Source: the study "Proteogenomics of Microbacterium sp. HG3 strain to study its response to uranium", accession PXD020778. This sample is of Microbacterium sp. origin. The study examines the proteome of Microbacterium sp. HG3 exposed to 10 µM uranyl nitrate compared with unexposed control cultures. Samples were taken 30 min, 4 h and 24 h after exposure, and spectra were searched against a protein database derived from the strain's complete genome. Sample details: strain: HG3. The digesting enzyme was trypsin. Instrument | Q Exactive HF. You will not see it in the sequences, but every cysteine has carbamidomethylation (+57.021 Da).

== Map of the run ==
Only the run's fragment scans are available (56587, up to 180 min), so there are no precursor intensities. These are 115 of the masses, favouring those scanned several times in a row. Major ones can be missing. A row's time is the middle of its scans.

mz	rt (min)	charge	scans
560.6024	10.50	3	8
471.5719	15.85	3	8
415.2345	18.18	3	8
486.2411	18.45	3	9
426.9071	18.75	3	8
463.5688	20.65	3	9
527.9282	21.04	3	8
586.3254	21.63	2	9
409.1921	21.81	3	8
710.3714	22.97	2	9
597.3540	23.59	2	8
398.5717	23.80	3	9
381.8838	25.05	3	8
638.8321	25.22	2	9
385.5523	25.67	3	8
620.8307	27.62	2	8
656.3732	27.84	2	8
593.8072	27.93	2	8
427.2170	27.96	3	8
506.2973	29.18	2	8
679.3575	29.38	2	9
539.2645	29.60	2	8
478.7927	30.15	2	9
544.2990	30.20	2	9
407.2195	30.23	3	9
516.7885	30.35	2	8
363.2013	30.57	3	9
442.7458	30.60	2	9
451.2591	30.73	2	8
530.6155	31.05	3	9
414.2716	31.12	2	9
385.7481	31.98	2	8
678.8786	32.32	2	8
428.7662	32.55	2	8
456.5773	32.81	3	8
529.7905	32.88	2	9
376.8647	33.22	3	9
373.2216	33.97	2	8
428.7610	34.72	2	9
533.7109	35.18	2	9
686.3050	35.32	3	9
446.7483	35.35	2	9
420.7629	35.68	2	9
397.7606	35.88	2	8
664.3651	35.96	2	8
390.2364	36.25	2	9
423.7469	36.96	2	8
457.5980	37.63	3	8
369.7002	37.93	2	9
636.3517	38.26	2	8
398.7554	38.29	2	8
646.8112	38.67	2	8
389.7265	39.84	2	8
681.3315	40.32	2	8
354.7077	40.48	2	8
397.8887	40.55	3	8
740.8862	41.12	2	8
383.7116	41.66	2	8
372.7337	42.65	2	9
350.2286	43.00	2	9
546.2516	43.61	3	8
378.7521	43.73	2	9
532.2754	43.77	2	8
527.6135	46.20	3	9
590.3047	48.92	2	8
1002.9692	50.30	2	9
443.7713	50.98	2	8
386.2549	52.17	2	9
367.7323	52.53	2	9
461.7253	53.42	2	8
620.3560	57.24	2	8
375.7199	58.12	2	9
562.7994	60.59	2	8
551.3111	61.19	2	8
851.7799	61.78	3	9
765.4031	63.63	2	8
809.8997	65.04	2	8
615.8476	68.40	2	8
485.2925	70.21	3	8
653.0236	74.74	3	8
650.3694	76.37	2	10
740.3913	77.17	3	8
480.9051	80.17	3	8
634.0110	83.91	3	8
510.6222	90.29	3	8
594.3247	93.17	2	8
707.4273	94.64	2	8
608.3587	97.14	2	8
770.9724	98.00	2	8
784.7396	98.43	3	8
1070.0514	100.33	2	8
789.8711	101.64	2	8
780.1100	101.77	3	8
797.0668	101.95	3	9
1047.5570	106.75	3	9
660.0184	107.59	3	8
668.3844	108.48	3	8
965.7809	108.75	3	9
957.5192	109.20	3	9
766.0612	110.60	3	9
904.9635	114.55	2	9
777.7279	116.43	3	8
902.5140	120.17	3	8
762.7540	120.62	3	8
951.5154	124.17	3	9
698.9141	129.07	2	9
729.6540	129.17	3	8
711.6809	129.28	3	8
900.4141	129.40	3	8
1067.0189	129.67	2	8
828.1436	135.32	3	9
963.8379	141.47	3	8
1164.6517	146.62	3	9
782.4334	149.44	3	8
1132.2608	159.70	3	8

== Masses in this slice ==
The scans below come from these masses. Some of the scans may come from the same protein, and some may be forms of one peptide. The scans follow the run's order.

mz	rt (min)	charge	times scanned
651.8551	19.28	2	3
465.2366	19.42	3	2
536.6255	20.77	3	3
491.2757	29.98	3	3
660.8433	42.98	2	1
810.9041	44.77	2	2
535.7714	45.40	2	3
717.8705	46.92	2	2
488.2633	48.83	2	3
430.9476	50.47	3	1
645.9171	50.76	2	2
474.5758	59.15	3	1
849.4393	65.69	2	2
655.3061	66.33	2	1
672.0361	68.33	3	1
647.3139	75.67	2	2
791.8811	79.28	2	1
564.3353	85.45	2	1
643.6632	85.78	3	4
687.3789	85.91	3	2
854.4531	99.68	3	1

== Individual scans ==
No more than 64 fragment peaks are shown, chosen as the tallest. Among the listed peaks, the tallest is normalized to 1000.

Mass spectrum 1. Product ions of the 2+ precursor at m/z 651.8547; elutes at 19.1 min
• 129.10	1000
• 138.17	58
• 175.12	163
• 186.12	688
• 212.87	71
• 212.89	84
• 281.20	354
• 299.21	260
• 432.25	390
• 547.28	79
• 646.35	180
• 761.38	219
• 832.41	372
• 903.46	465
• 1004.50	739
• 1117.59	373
ID: GKLTAADVDGTVR, firm, 99%
Peak annotations:
m/z 1004.50: y10
m/z 186.12: b2
m/z 903.46: y9
m/z 432.25: y4
m/z 1117.59: y11
m/z 832.41: y8
m/z 281.20: b3-H2O
m/z 299.21: b3
m/z 761.38: y7
m/z 646.35: y6
m/z 175.12: y1
m/z 547.28: y5

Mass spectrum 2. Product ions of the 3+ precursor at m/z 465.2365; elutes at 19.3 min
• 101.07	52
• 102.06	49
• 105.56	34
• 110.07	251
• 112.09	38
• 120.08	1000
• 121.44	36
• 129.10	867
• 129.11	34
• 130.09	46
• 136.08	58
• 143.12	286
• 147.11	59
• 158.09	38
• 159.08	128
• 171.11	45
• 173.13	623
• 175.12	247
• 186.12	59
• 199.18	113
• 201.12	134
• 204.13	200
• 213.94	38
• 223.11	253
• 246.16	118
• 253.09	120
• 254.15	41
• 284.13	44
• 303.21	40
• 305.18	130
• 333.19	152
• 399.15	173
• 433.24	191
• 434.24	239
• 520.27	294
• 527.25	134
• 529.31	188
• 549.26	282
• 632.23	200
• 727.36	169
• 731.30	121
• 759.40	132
ID: SLKPGEDFSGATGK, firm, 99%
Peak annotations:
m/z 120.08: immonium F
m/z 129.10: y1-H2O
m/z 173.13: a2
m/z 520.27: y6
m/z 204.13: y2
m/z 433.24: y5
m/z 399.15: PGED internal
m/z 727.36: b7
m/z 201.12: b2
m/z 305.18: y3
m/z 147.11: y1
m/z 186.12: y2-H2O
m/z 102.06: immonium E
m/z 130.09: y1-NH3
m/z 284.13: PGE internal

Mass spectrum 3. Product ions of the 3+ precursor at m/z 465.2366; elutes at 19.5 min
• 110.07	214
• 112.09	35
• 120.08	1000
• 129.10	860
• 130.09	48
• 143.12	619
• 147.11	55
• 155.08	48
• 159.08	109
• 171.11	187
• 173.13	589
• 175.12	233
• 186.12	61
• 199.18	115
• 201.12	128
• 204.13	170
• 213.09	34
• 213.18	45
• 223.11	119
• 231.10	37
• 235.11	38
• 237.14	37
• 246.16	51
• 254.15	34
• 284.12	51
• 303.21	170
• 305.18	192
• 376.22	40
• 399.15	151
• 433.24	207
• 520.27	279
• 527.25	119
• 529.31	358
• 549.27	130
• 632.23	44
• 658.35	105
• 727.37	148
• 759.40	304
Same precursor as scan 2 and at about the same time. Shared peaks include scan 2's b2, b7, y1, y2, y3, y5 and y6.
ID: SLKPGEDFSGATGK, firm, 99%
Peak annotations:
m/z 120.08: immonium F
m/z 129.10: y1-H2O
m/z 173.13: a2
m/z 520.27: y6
m/z 433.24: y5
m/z 305.18: y3
m/z 204.13: y2
m/z 399.15: PGED internal
m/z 727.37: b7
m/z 201.12: b2
m/z 186.12: y2-H2O
m/z 147.11: y1
m/z 130.09: y1-NH3
m/z 376.22: y4

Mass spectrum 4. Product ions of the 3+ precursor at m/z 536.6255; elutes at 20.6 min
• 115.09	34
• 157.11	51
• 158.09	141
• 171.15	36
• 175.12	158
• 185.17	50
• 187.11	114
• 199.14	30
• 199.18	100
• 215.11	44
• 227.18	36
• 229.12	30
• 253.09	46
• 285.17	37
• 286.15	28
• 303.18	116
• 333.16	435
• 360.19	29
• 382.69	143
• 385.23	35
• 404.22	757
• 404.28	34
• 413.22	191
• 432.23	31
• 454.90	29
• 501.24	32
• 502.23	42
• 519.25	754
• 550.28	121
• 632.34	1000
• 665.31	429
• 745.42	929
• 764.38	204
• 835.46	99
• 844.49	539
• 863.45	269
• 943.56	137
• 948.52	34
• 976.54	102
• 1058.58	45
ID: RQQHDVVIIDTAGR, firm, 99%
Peak annotations:
m/z 632.34: y6
m/z 745.42: y7
m/z 404.22: y4
m/z 519.25: y5
m/z 844.49: y8
m/z 333.16: b5^2
m/z 665.31: b5
m/z 863.45: b7
m/z 764.38: b6
m/z 413.22: b3
m/z 175.12: y1
m/z 382.69: b6^2
m/z 158.09: y1-NH3
m/z 943.56: y9
m/z 550.28: b4
m/z 303.18: y3
m/z 976.54: b8
m/z 199.18: II-CO internal
m/z 835.46: a7
m/z 157.11: y1-H2O
m/z 253.09: HD internal
m/z 1058.58: y10
m/z 215.11: y2-NH3
m/z 502.23: y5-NH3
m/z 285.17: b2
m/z 171.15: VV-CO internal
m/z 227.18: II internal
m/z 501.24: y5-H2O
m/z 432.23: b7^2
m/z 199.14: VV internal
m/z 229.12: ID internal
m/z 286.15: y3-NH3

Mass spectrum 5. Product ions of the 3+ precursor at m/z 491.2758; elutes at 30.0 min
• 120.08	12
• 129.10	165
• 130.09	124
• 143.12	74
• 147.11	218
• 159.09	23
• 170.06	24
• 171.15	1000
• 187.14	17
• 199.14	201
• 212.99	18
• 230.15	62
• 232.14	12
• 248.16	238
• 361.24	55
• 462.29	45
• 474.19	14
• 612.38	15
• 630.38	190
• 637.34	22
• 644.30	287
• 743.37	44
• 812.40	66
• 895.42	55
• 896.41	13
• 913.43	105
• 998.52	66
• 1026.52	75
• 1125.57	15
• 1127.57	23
ID: VVGISRDDPATLTK, firm, 99%
Peak annotations:
m/z 171.15: a2
m/z 248.16: y2
m/z 147.11: y1
m/z 199.14: b2
m/z 630.38: y6
m/z 129.10: y1-H2O
m/z 130.09: y1-NH3
m/z 998.52: y9-H2O
m/z 230.15: y2-H2O
m/z 361.24: y3
m/z 462.29: y4
m/z 637.34: y12^2
m/z 612.38: b6
m/z 474.19: SRDD internal

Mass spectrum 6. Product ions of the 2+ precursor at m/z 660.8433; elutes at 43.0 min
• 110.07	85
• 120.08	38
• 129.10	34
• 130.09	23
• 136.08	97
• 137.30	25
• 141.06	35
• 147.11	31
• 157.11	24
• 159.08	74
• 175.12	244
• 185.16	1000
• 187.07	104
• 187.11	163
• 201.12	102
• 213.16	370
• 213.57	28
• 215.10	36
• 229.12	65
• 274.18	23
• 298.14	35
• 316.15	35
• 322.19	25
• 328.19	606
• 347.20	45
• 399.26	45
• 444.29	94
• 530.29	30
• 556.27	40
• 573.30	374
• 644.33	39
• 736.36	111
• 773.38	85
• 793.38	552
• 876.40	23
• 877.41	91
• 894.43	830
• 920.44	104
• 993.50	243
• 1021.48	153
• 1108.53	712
ID: VIDVTGYPETAR, firm, 99%
Peak annotations:
m/z 185.16: a2
m/z 894.43: y8
m/z 1108.53: y10
m/z 328.19: b3
m/z 793.38: y7
m/z 573.30: y5
m/z 213.16: b2
m/z 175.12: y1
m/z 993.50: y9
m/z 187.11: DV-CO internal
m/z 736.36: y6
m/z 201.12: VT internal
m/z 136.08: immonium Y
m/z 877.41: y8-NH3
m/z 159.08: TG internal
m/z 229.12: ID internal
m/z 347.20: y3
m/z 556.27: y5-NH3
m/z 215.10: DV internal
m/z 316.15: DVT internal
m/z 141.06: TG-H2O internal
m/z 298.14: DVT-H2O internal
m/z 157.11: y1-H2O

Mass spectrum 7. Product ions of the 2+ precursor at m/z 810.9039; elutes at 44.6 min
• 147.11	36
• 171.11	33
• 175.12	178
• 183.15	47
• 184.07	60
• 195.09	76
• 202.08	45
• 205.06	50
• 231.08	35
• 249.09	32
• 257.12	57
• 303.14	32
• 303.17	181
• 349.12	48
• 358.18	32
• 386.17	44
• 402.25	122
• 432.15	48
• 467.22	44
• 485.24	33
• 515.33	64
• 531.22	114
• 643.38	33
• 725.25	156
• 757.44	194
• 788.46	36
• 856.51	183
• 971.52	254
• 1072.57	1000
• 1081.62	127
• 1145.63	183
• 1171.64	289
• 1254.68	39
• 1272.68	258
ID: GSGM(+15.99)TVTDVNQLVQR, firm, 99%
Peak annotations:
m/z 1072.57: y9
m/z 1171.64: y10
m/z 1272.68: y11
m/z 971.52: y8
m/z 757.44: y6
m/z 856.51: y7
m/z 303.17: y2
m/z 175.12: y1
m/z 402.25: y3
m/z 531.22: b6-H2O
m/z 515.33: y4
m/z 184.07: b3-H2O
m/z 205.06: GM(+15.99) internal
m/z 432.15: b5-H2O
m/z 349.12: b4
m/z 202.08: b3
m/z 386.17: b5-CH4SO
m/z 1254.68: y11-H2O
m/z 231.08: M(+15.99)T-H2O internal
m/z 643.38: y5
m/z 485.24: b6-CH4SO
m/z 249.09: M(+15.99)T internal

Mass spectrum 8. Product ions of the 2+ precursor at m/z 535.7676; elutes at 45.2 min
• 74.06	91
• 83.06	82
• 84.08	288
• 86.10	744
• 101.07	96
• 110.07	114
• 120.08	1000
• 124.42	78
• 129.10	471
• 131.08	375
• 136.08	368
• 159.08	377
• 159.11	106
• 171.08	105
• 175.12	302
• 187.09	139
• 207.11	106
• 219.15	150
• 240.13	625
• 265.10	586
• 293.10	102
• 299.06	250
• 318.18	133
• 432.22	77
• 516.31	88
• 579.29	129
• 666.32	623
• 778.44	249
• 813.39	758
ID: ASVFSFNGNK, firm, 99%
Peak annotations:
m/z 120.08: immonium F
m/z 813.39: y7
m/z 240.13: b3-H2O
m/z 666.32: y6
m/z 129.10: y1-H2O
m/z 159.08: b2
m/z 131.08: a2
m/z 84.08: immonium K-NH3
m/z 318.18: y3
m/z 579.29: y5
m/z 432.22: y4

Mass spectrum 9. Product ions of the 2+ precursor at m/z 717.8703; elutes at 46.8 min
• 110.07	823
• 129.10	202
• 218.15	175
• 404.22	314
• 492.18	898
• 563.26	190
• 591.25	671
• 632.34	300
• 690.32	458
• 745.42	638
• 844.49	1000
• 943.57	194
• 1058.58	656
Compared with scan 4, this peptide measures about 173.13 Da lighter. Shared peaks include that scan's y4, y6, y7, y8, y9 and y10. Moved by the same mass: scan 4's b5 to 492.18 (b4 here), b6 to 591.25 (b5 here), b7 to 690.32 (b6 here).
ID: (-17.03)-QQHDVVIIDTAGR, firm, 99%
Peak annotations:
m/z 844.49: y8
m/z 492.18: b4
m/z 110.07: immonium H
m/z 591.25: b5
m/z 1058.58: y10
m/z 745.42: y7
m/z 690.32: b6
m/z 404.22: y4
m/z 632.34: y6
m/z 943.57: y9
m/z 563.26: a5

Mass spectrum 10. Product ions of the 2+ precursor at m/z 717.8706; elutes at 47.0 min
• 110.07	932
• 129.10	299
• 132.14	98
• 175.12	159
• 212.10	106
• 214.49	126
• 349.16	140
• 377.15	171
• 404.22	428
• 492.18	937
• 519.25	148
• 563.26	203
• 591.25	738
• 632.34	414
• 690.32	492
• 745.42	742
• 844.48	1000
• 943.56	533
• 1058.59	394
Same precursor as scan 9 and at about the same time. Recurring here: scan 9's b5, b6, y4, y6, y7, y8, y9 and y10.
ID: (-17.03)-QQHDVVIIDTAGR, firm, 99%
Peak annotations:
m/z 844.48: y8
m/z 492.18: b4
m/z 110.07: immonium H
m/z 745.42: y7
m/z 591.25: b5
m/z 943.56: y9
m/z 690.32: b6
m/z 404.22: y4
m/z 632.34: y6
m/z 1058.59: y10
m/z 563.26: a5
m/z 377.15: b3
m/z 175.12: y1
m/z 519.25: y5
m/z 349.16: a3
m/z 212.10: a2

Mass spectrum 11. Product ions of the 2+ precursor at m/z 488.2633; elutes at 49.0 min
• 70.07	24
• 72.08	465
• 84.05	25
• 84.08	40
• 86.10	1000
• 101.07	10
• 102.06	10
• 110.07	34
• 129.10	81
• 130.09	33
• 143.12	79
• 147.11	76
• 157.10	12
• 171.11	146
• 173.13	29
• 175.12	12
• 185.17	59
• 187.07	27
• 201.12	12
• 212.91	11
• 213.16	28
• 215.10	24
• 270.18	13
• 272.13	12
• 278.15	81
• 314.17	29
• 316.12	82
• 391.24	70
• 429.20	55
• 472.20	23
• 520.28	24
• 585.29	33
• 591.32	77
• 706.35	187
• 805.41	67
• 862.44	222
ID: LGVDAELMK, firm, 99%
Peak annotations:
m/z 86.10: immonium L/I
m/z 72.08: immonium V
m/z 862.44: y8
m/z 706.35: y6
m/z 171.11: b2
m/z 316.12: DAE internal
m/z 278.15: y2
m/z 129.10: y1-H2O
m/z 143.12: a2
m/z 591.32: y5
m/z 147.11: y1
m/z 391.24: y3
m/z 805.41: y7
m/z 429.20: DAEL internal
m/z 84.08: immonium K-NH3
m/z 130.09: y1-NH3
m/z 585.29: b6
m/z 314.17: AEL internal
m/z 187.07: DA internal
m/z 84.05: immonium E-H2O
m/z 215.10: VD internal
m/z 520.28: y4
m/z 270.18: b3
m/z 272.13: GVD internal
m/z 157.10: GV internal
m/z 102.06: immonium E

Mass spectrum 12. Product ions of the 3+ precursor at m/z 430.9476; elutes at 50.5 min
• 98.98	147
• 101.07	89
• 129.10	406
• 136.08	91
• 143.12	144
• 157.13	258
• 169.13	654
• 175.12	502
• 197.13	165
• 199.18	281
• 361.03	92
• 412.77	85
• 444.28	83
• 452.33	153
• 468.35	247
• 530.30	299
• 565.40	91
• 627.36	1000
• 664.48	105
ID: LLKLPVPVQQR, firm, 99%
Peak annotations:
m/z 627.36: y5
m/z 169.13: b3-H2O^2
m/z 175.12: y1
m/z 530.30: y4
m/z 199.18: a2
m/z 468.35: b4
m/z 197.13: PV internal
m/z 452.33: LKLP internal
m/z 664.48: b6
m/z 565.40: b5
m/z 101.07: immonium Q

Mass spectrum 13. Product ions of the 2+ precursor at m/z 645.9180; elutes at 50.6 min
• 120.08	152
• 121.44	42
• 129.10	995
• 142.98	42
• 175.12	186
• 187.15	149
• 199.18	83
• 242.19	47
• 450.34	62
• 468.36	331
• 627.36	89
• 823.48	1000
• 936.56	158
Same neutral mass as scan 12, at another charge and at about the same time. Recurring here: that scan's b4, y1 and y5.
ID: LLKLPVPVQQR, good, 90%
Peak annotations:
m/z 823.48: y7
m/z 468.36: b4
m/z 175.12: y1
m/z 936.56: y8
m/z 627.36: y5
m/z 199.18: a2
m/z 450.34: b4-H2O
m/z 242.19: LK internal

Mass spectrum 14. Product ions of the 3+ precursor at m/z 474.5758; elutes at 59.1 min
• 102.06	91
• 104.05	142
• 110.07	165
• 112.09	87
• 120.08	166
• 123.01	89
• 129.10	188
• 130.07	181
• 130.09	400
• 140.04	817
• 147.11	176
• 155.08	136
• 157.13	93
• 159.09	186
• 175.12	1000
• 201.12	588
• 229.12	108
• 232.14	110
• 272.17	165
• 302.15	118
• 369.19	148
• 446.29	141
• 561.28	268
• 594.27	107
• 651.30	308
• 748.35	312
ID: KMLGMLPGMGQMK, good, 90%
Peak annotations:
m/z 130.09: y1-NH3
m/z 748.35: y7
m/z 651.30: y6
m/z 561.28: b5
m/z 129.10: y1-H2O
m/z 147.11: y1
m/z 104.05: immonium M
m/z 302.15: MLG internal
m/z 594.27: y5

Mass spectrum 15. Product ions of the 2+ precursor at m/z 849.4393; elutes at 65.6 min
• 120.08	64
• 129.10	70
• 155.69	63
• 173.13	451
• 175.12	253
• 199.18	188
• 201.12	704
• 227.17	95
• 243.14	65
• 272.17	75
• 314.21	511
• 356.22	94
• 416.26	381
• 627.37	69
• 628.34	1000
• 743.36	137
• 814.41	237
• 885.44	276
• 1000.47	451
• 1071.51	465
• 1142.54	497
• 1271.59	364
ID: TVLLEAADAADPDAAVR, firm, 99%
Peak annotations:
m/z 628.34: y6
m/z 201.12: b2
m/z 314.21: b3
m/z 1142.54: y12
m/z 1071.51: y11
m/z 1000.47: y10
m/z 173.13: a2
m/z 416.26: y4
m/z 1271.59: y13
m/z 885.44: y9
m/z 175.12: y1
m/z 814.41: y8
m/z 199.18: LL-CO internal
m/z 743.36: y7
m/z 227.17: LL internal
m/z 356.22: LLE internal
m/z 627.37: b6
m/z 243.14: LE internal

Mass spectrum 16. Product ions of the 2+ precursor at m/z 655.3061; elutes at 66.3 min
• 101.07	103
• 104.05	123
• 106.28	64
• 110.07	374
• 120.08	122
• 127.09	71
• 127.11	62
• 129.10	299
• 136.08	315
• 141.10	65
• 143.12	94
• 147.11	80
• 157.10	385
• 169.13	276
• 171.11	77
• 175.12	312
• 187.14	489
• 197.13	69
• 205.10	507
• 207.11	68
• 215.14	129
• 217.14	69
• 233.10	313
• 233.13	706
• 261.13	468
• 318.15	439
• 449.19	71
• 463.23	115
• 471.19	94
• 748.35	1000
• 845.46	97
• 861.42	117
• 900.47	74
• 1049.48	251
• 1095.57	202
ID: M(+15.99)LGMLPGMGQMK, good, 90%
Peak annotations:
m/z 748.35: y7
m/z 233.13: a2
m/z 261.13: b2
m/z 318.15: b3
m/z 129.10: y1-H2O
m/z 104.05: immonium M
m/z 463.23: y4
m/z 101.07: immonium Q
m/z 143.12: LG-CO internal
m/z 147.11: y1
m/z 171.11: LG internal
m/z 449.19: b4
m/z 197.13: b2-CH4SO

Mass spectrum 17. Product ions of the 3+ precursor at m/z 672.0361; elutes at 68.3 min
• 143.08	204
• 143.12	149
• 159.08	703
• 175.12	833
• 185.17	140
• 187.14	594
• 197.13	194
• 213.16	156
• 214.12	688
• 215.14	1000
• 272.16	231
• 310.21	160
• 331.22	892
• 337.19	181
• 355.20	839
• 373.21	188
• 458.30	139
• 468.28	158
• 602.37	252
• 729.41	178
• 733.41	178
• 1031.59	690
ID: SAITLLTGQTSDVLPADRR, good, 90%
Peak annotations:
m/z 215.14: IT internal
m/z 331.22: y2
m/z 355.20: b4-H2O
m/z 175.12: y1
m/z 159.08: b2
m/z 187.14: IT-CO internal
m/z 272.16: b3
m/z 197.13: IT-H2O internal
m/z 373.21: b4
m/z 310.21: VLP internal
m/z 468.28: b5-H2O
m/z 213.16: VL internal
m/z 185.17: VL-CO internal

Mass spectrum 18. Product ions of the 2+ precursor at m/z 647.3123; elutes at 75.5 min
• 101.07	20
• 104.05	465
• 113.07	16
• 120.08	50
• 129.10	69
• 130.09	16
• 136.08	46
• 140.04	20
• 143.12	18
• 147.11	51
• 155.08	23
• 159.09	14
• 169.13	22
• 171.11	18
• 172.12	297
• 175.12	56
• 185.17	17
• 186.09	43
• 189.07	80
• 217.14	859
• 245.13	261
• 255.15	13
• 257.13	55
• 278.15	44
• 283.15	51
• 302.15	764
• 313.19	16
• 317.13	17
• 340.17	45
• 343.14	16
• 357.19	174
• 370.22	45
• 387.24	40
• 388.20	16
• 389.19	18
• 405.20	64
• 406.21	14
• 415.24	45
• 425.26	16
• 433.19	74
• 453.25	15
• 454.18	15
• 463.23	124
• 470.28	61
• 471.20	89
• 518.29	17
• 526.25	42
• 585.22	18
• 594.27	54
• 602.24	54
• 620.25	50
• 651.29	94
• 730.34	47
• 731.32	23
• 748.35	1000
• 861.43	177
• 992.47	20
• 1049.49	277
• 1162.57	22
Compared with scan 16, this peptide measures about 15.99 Da lighter. The peaks in common include that scan's y1, y4 and y7. Moved by the same mass: that scan's b3 to 302.15, b4 to 433.19.
ID: MLGMLPGMGQMK, firm, 99%
Peak annotations:
m/z 748.35: y7
m/z 217.14: a2
m/z 302.15: b3
m/z 104.05: immonium M
m/z 1049.49: y10
m/z 245.13: b2
m/z 861.43: y8
m/z 463.23: y4
m/z 651.29: y6
m/z 471.20: PGMGQ internal
m/z 189.07: GM internal
m/z 433.19: b4
m/z 129.10: y1-H2O
m/z 405.20: a4
m/z 602.24: PGMGQM internal
m/z 594.27: y5
m/z 147.11: y1
m/z 415.24: LGML internal
m/z 278.15: y2
m/z 186.09: GQ internal
m/z 731.32: y7-NH3
m/z 155.08: PG internal
m/z 1162.57: y11
m/z 101.07: immonium Q
m/z 992.47: y9
m/z 389.19: y3-NH3
m/z 171.11: LG internal
m/z 143.12: LG-CO internal
m/z 317.13: MGQ internal
m/z 130.09: y1-NH3
m/z 388.20: y3-H2O
m/z 406.21: y3

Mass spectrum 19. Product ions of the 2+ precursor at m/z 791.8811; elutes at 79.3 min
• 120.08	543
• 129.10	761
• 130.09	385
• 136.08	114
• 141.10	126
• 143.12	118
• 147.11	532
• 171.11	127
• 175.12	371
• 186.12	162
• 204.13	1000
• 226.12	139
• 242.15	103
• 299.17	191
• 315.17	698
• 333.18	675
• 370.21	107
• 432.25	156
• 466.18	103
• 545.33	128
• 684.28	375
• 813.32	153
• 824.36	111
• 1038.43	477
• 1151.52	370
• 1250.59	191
ID: SATELEEDYLGVTR, tentative, 60%
Peak annotations:
m/z 1038.43: b9
m/z 175.12: y1
m/z 1151.52: b10
m/z 432.25: y4
m/z 545.33: y5
m/z 136.08: immonium Y

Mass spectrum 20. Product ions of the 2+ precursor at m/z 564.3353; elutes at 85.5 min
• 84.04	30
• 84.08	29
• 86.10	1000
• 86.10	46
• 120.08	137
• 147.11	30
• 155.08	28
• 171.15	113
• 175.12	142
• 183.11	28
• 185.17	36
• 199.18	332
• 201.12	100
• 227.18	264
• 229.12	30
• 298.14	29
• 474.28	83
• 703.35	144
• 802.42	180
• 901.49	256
ID: LLVVNDWLR, firm, 99%
Peak annotations:
m/z 86.10: immonium L/I
m/z 199.18: a2
m/z 227.18: b2
m/z 901.49: y7
m/z 802.42: y6
m/z 703.35: y5
m/z 175.12: y1
m/z 474.28: y3

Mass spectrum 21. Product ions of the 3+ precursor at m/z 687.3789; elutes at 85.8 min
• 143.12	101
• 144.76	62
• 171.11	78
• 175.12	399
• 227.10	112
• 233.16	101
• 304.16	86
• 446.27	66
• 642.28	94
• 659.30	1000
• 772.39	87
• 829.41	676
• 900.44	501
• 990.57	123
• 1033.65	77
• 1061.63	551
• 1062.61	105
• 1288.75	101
ID: LFYRPLLSAVAGLPEEER, good, 90%
Peak annotations:
m/z 659.30: y5
m/z 829.41: y7
m/z 1061.63: b9
m/z 900.44: y8
m/z 175.12: y1
m/z 990.57: b8
m/z 227.10: PE internal
m/z 233.16: a2
m/z 143.12: AV-CO internal
m/z 1288.75: b12
m/z 642.28: y5-NH3
m/z 772.39: y6
m/z 304.16: y2
m/z 171.11: AV internal

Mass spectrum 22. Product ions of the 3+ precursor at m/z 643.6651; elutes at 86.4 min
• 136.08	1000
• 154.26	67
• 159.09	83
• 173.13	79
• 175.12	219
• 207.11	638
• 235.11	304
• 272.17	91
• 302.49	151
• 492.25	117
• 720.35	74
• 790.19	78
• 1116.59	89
ID: AYAFFGRPIWVEGYPR, good, 90%
Peak annotations:
m/z 136.08: immonium Y
m/z 207.11: a2
m/z 235.11: b2
m/z 175.12: y1
m/z 492.25: y4
m/z 272.17: y2
m/z 1116.59: y9
m/z 159.09: immonium W

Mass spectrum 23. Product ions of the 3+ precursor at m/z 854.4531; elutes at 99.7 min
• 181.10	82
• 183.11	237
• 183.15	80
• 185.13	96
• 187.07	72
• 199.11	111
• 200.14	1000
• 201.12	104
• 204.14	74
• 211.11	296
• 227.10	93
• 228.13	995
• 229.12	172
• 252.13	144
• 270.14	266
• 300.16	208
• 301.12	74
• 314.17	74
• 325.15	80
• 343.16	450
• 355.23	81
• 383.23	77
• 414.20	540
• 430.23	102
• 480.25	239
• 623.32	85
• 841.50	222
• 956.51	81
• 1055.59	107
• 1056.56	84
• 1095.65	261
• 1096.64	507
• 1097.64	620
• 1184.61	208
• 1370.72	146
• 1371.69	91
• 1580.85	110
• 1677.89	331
ID: NLDAIEVEPPLWEVDAALRPEGK, good, 90%
Peak annotations:
m/z 200.14: a2
m/z 228.13: b2
m/z 414.20: b4
m/z 343.16: b3
m/z 1677.89: y15
m/z 211.11: b2-NH3
m/z 841.50: y8
m/z 1184.61: y11
m/z 300.16: LDA internal
m/z 229.12: LD internal
m/z 1370.72: y12
m/z 199.11: EP-CO internal
m/z 1580.85: y14
m/z 1055.59: y10
m/z 201.12: LD-CO internal
m/z 430.23: y4
m/z 185.13: AI internal
m/z 227.10: EP internal
m/z 623.32: PPLWE internal
m/z 956.51: y9
m/z 325.15: b3-H2O
m/z 314.17: AIE internal
m/z 204.14: y2
m/z 187.07: DA internal

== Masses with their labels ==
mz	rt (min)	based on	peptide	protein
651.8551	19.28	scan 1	GKLTAADVDGTVR	ffh
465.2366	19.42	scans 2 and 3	SLKPGEDFSGATGK	-
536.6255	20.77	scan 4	RQQHDVVIIDTAGR	ffh
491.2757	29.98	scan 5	VVGISRDDPATLTK	-
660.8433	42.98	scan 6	VIDVTGYPETAR	CDP-glycerol glycerophosphotransferase family protein (A0ACD4B2H8)
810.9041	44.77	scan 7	GSGM(+15.99)TVTDVNQLVQR	ffh
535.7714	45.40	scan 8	ASVFSFNGNK	-
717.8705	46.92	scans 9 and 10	(-17.03)-QQHDVVIIDTAGR	ffh
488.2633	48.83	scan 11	LGVDAELMK	ffh
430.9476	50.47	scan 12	LLKLPVPVQQR	ParB/RepB/Spo0J family partition protein (A0AAJ5VB99)
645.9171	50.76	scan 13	LLKLPVPVQQR	ParB/RepB/Spo0J family partition protein (A0AAJ5VB99)
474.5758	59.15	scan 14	KMLGMLPGMGQMK	ffh
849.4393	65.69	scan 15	TVLLEAADAADPDAAVR	Bifunctional [glutamine synthetase] adenylyltransferase/[glutamine synthetase]-adenylyl-L-tyrosine phosphorylase (A0AAD4A0E2)
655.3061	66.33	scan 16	M(+15.99)LGMLPGMGQMK	ffh
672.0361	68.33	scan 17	SAITLLTGQTSDVLPADRR	Bifunctional [glutamine synthetase] adenylyltransferase/[glutamine synthetase]-adenylyl-L-tyrosine phosphorylase (A0AAD4A0E2)
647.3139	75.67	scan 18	MLGMLPGMGQMK	ffh
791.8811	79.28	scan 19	SATELEEDYLGVTR (uncertain)	Bifunctional [glutamine synthetase] adenylyltransferase/[glutamine synthetase]-adenylyl-L-tyrosine phosphorylase (A0AAD4A0E2), if the peptide is right
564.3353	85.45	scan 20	LLVVNDWLR	CDP-glycerol glycerophosphotransferase family protein (A0ACD4B2H8)
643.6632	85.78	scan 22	AYAFFGRPIWVEGYPR	CDP-glycerol glycerophosphotransferase family protein (A0ACD4B2H8)
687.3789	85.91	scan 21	LFYRPLLSAVAGLPEEER	Bifunctional [glutamine synthetase] adenylyltransferase/[glutamine synthetase]-adenylyl-L-tyrosine phosphorylase (A0AAD4A0E2)
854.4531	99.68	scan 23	NLDAIEVEPPLWEVDAALRPEGK	Bifunctional [glutamine synthetase] adenylyltransferase/[glutamine synthetase]-adenylyl-L-tyrosine phosphorylase (A0AAD4A0E2)

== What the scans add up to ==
- Scans 1, 4, 7, 9, 10, 11, 14, 16 and 18: 7 peptides of Signal recognition particle protein (ffh, A0AAD3ZZP9, Microbacterium maritypicum). These scans cover residues 22-34, 185-207, 352-364 and 407-421 of its 521 residues.
- Scans 6, 20 and 22: 3 peptides of CDP-glycerol glycerophosphotransferase family protein (NMQ05_11565, A0ACD4B2H8, Microbacterium maritypicum). These scans cover residues 197-205, 267-282 and 357-368 of its 478 residues.
- Scans 15, 17, 21 and 23: 4 peptides of Bifunctional [glutamine synthetase] adenylyltransferase/[glutamine synthetase]-adenylyl-L-tyrosine phosphorylase (F6W70_08990, A0AAD4A0E2, Microbacterium maritypicum). These scans cover residues 40-56, 262-284, 488-505 and 933-951 of its 991 residues. Scan 19 may belong here too.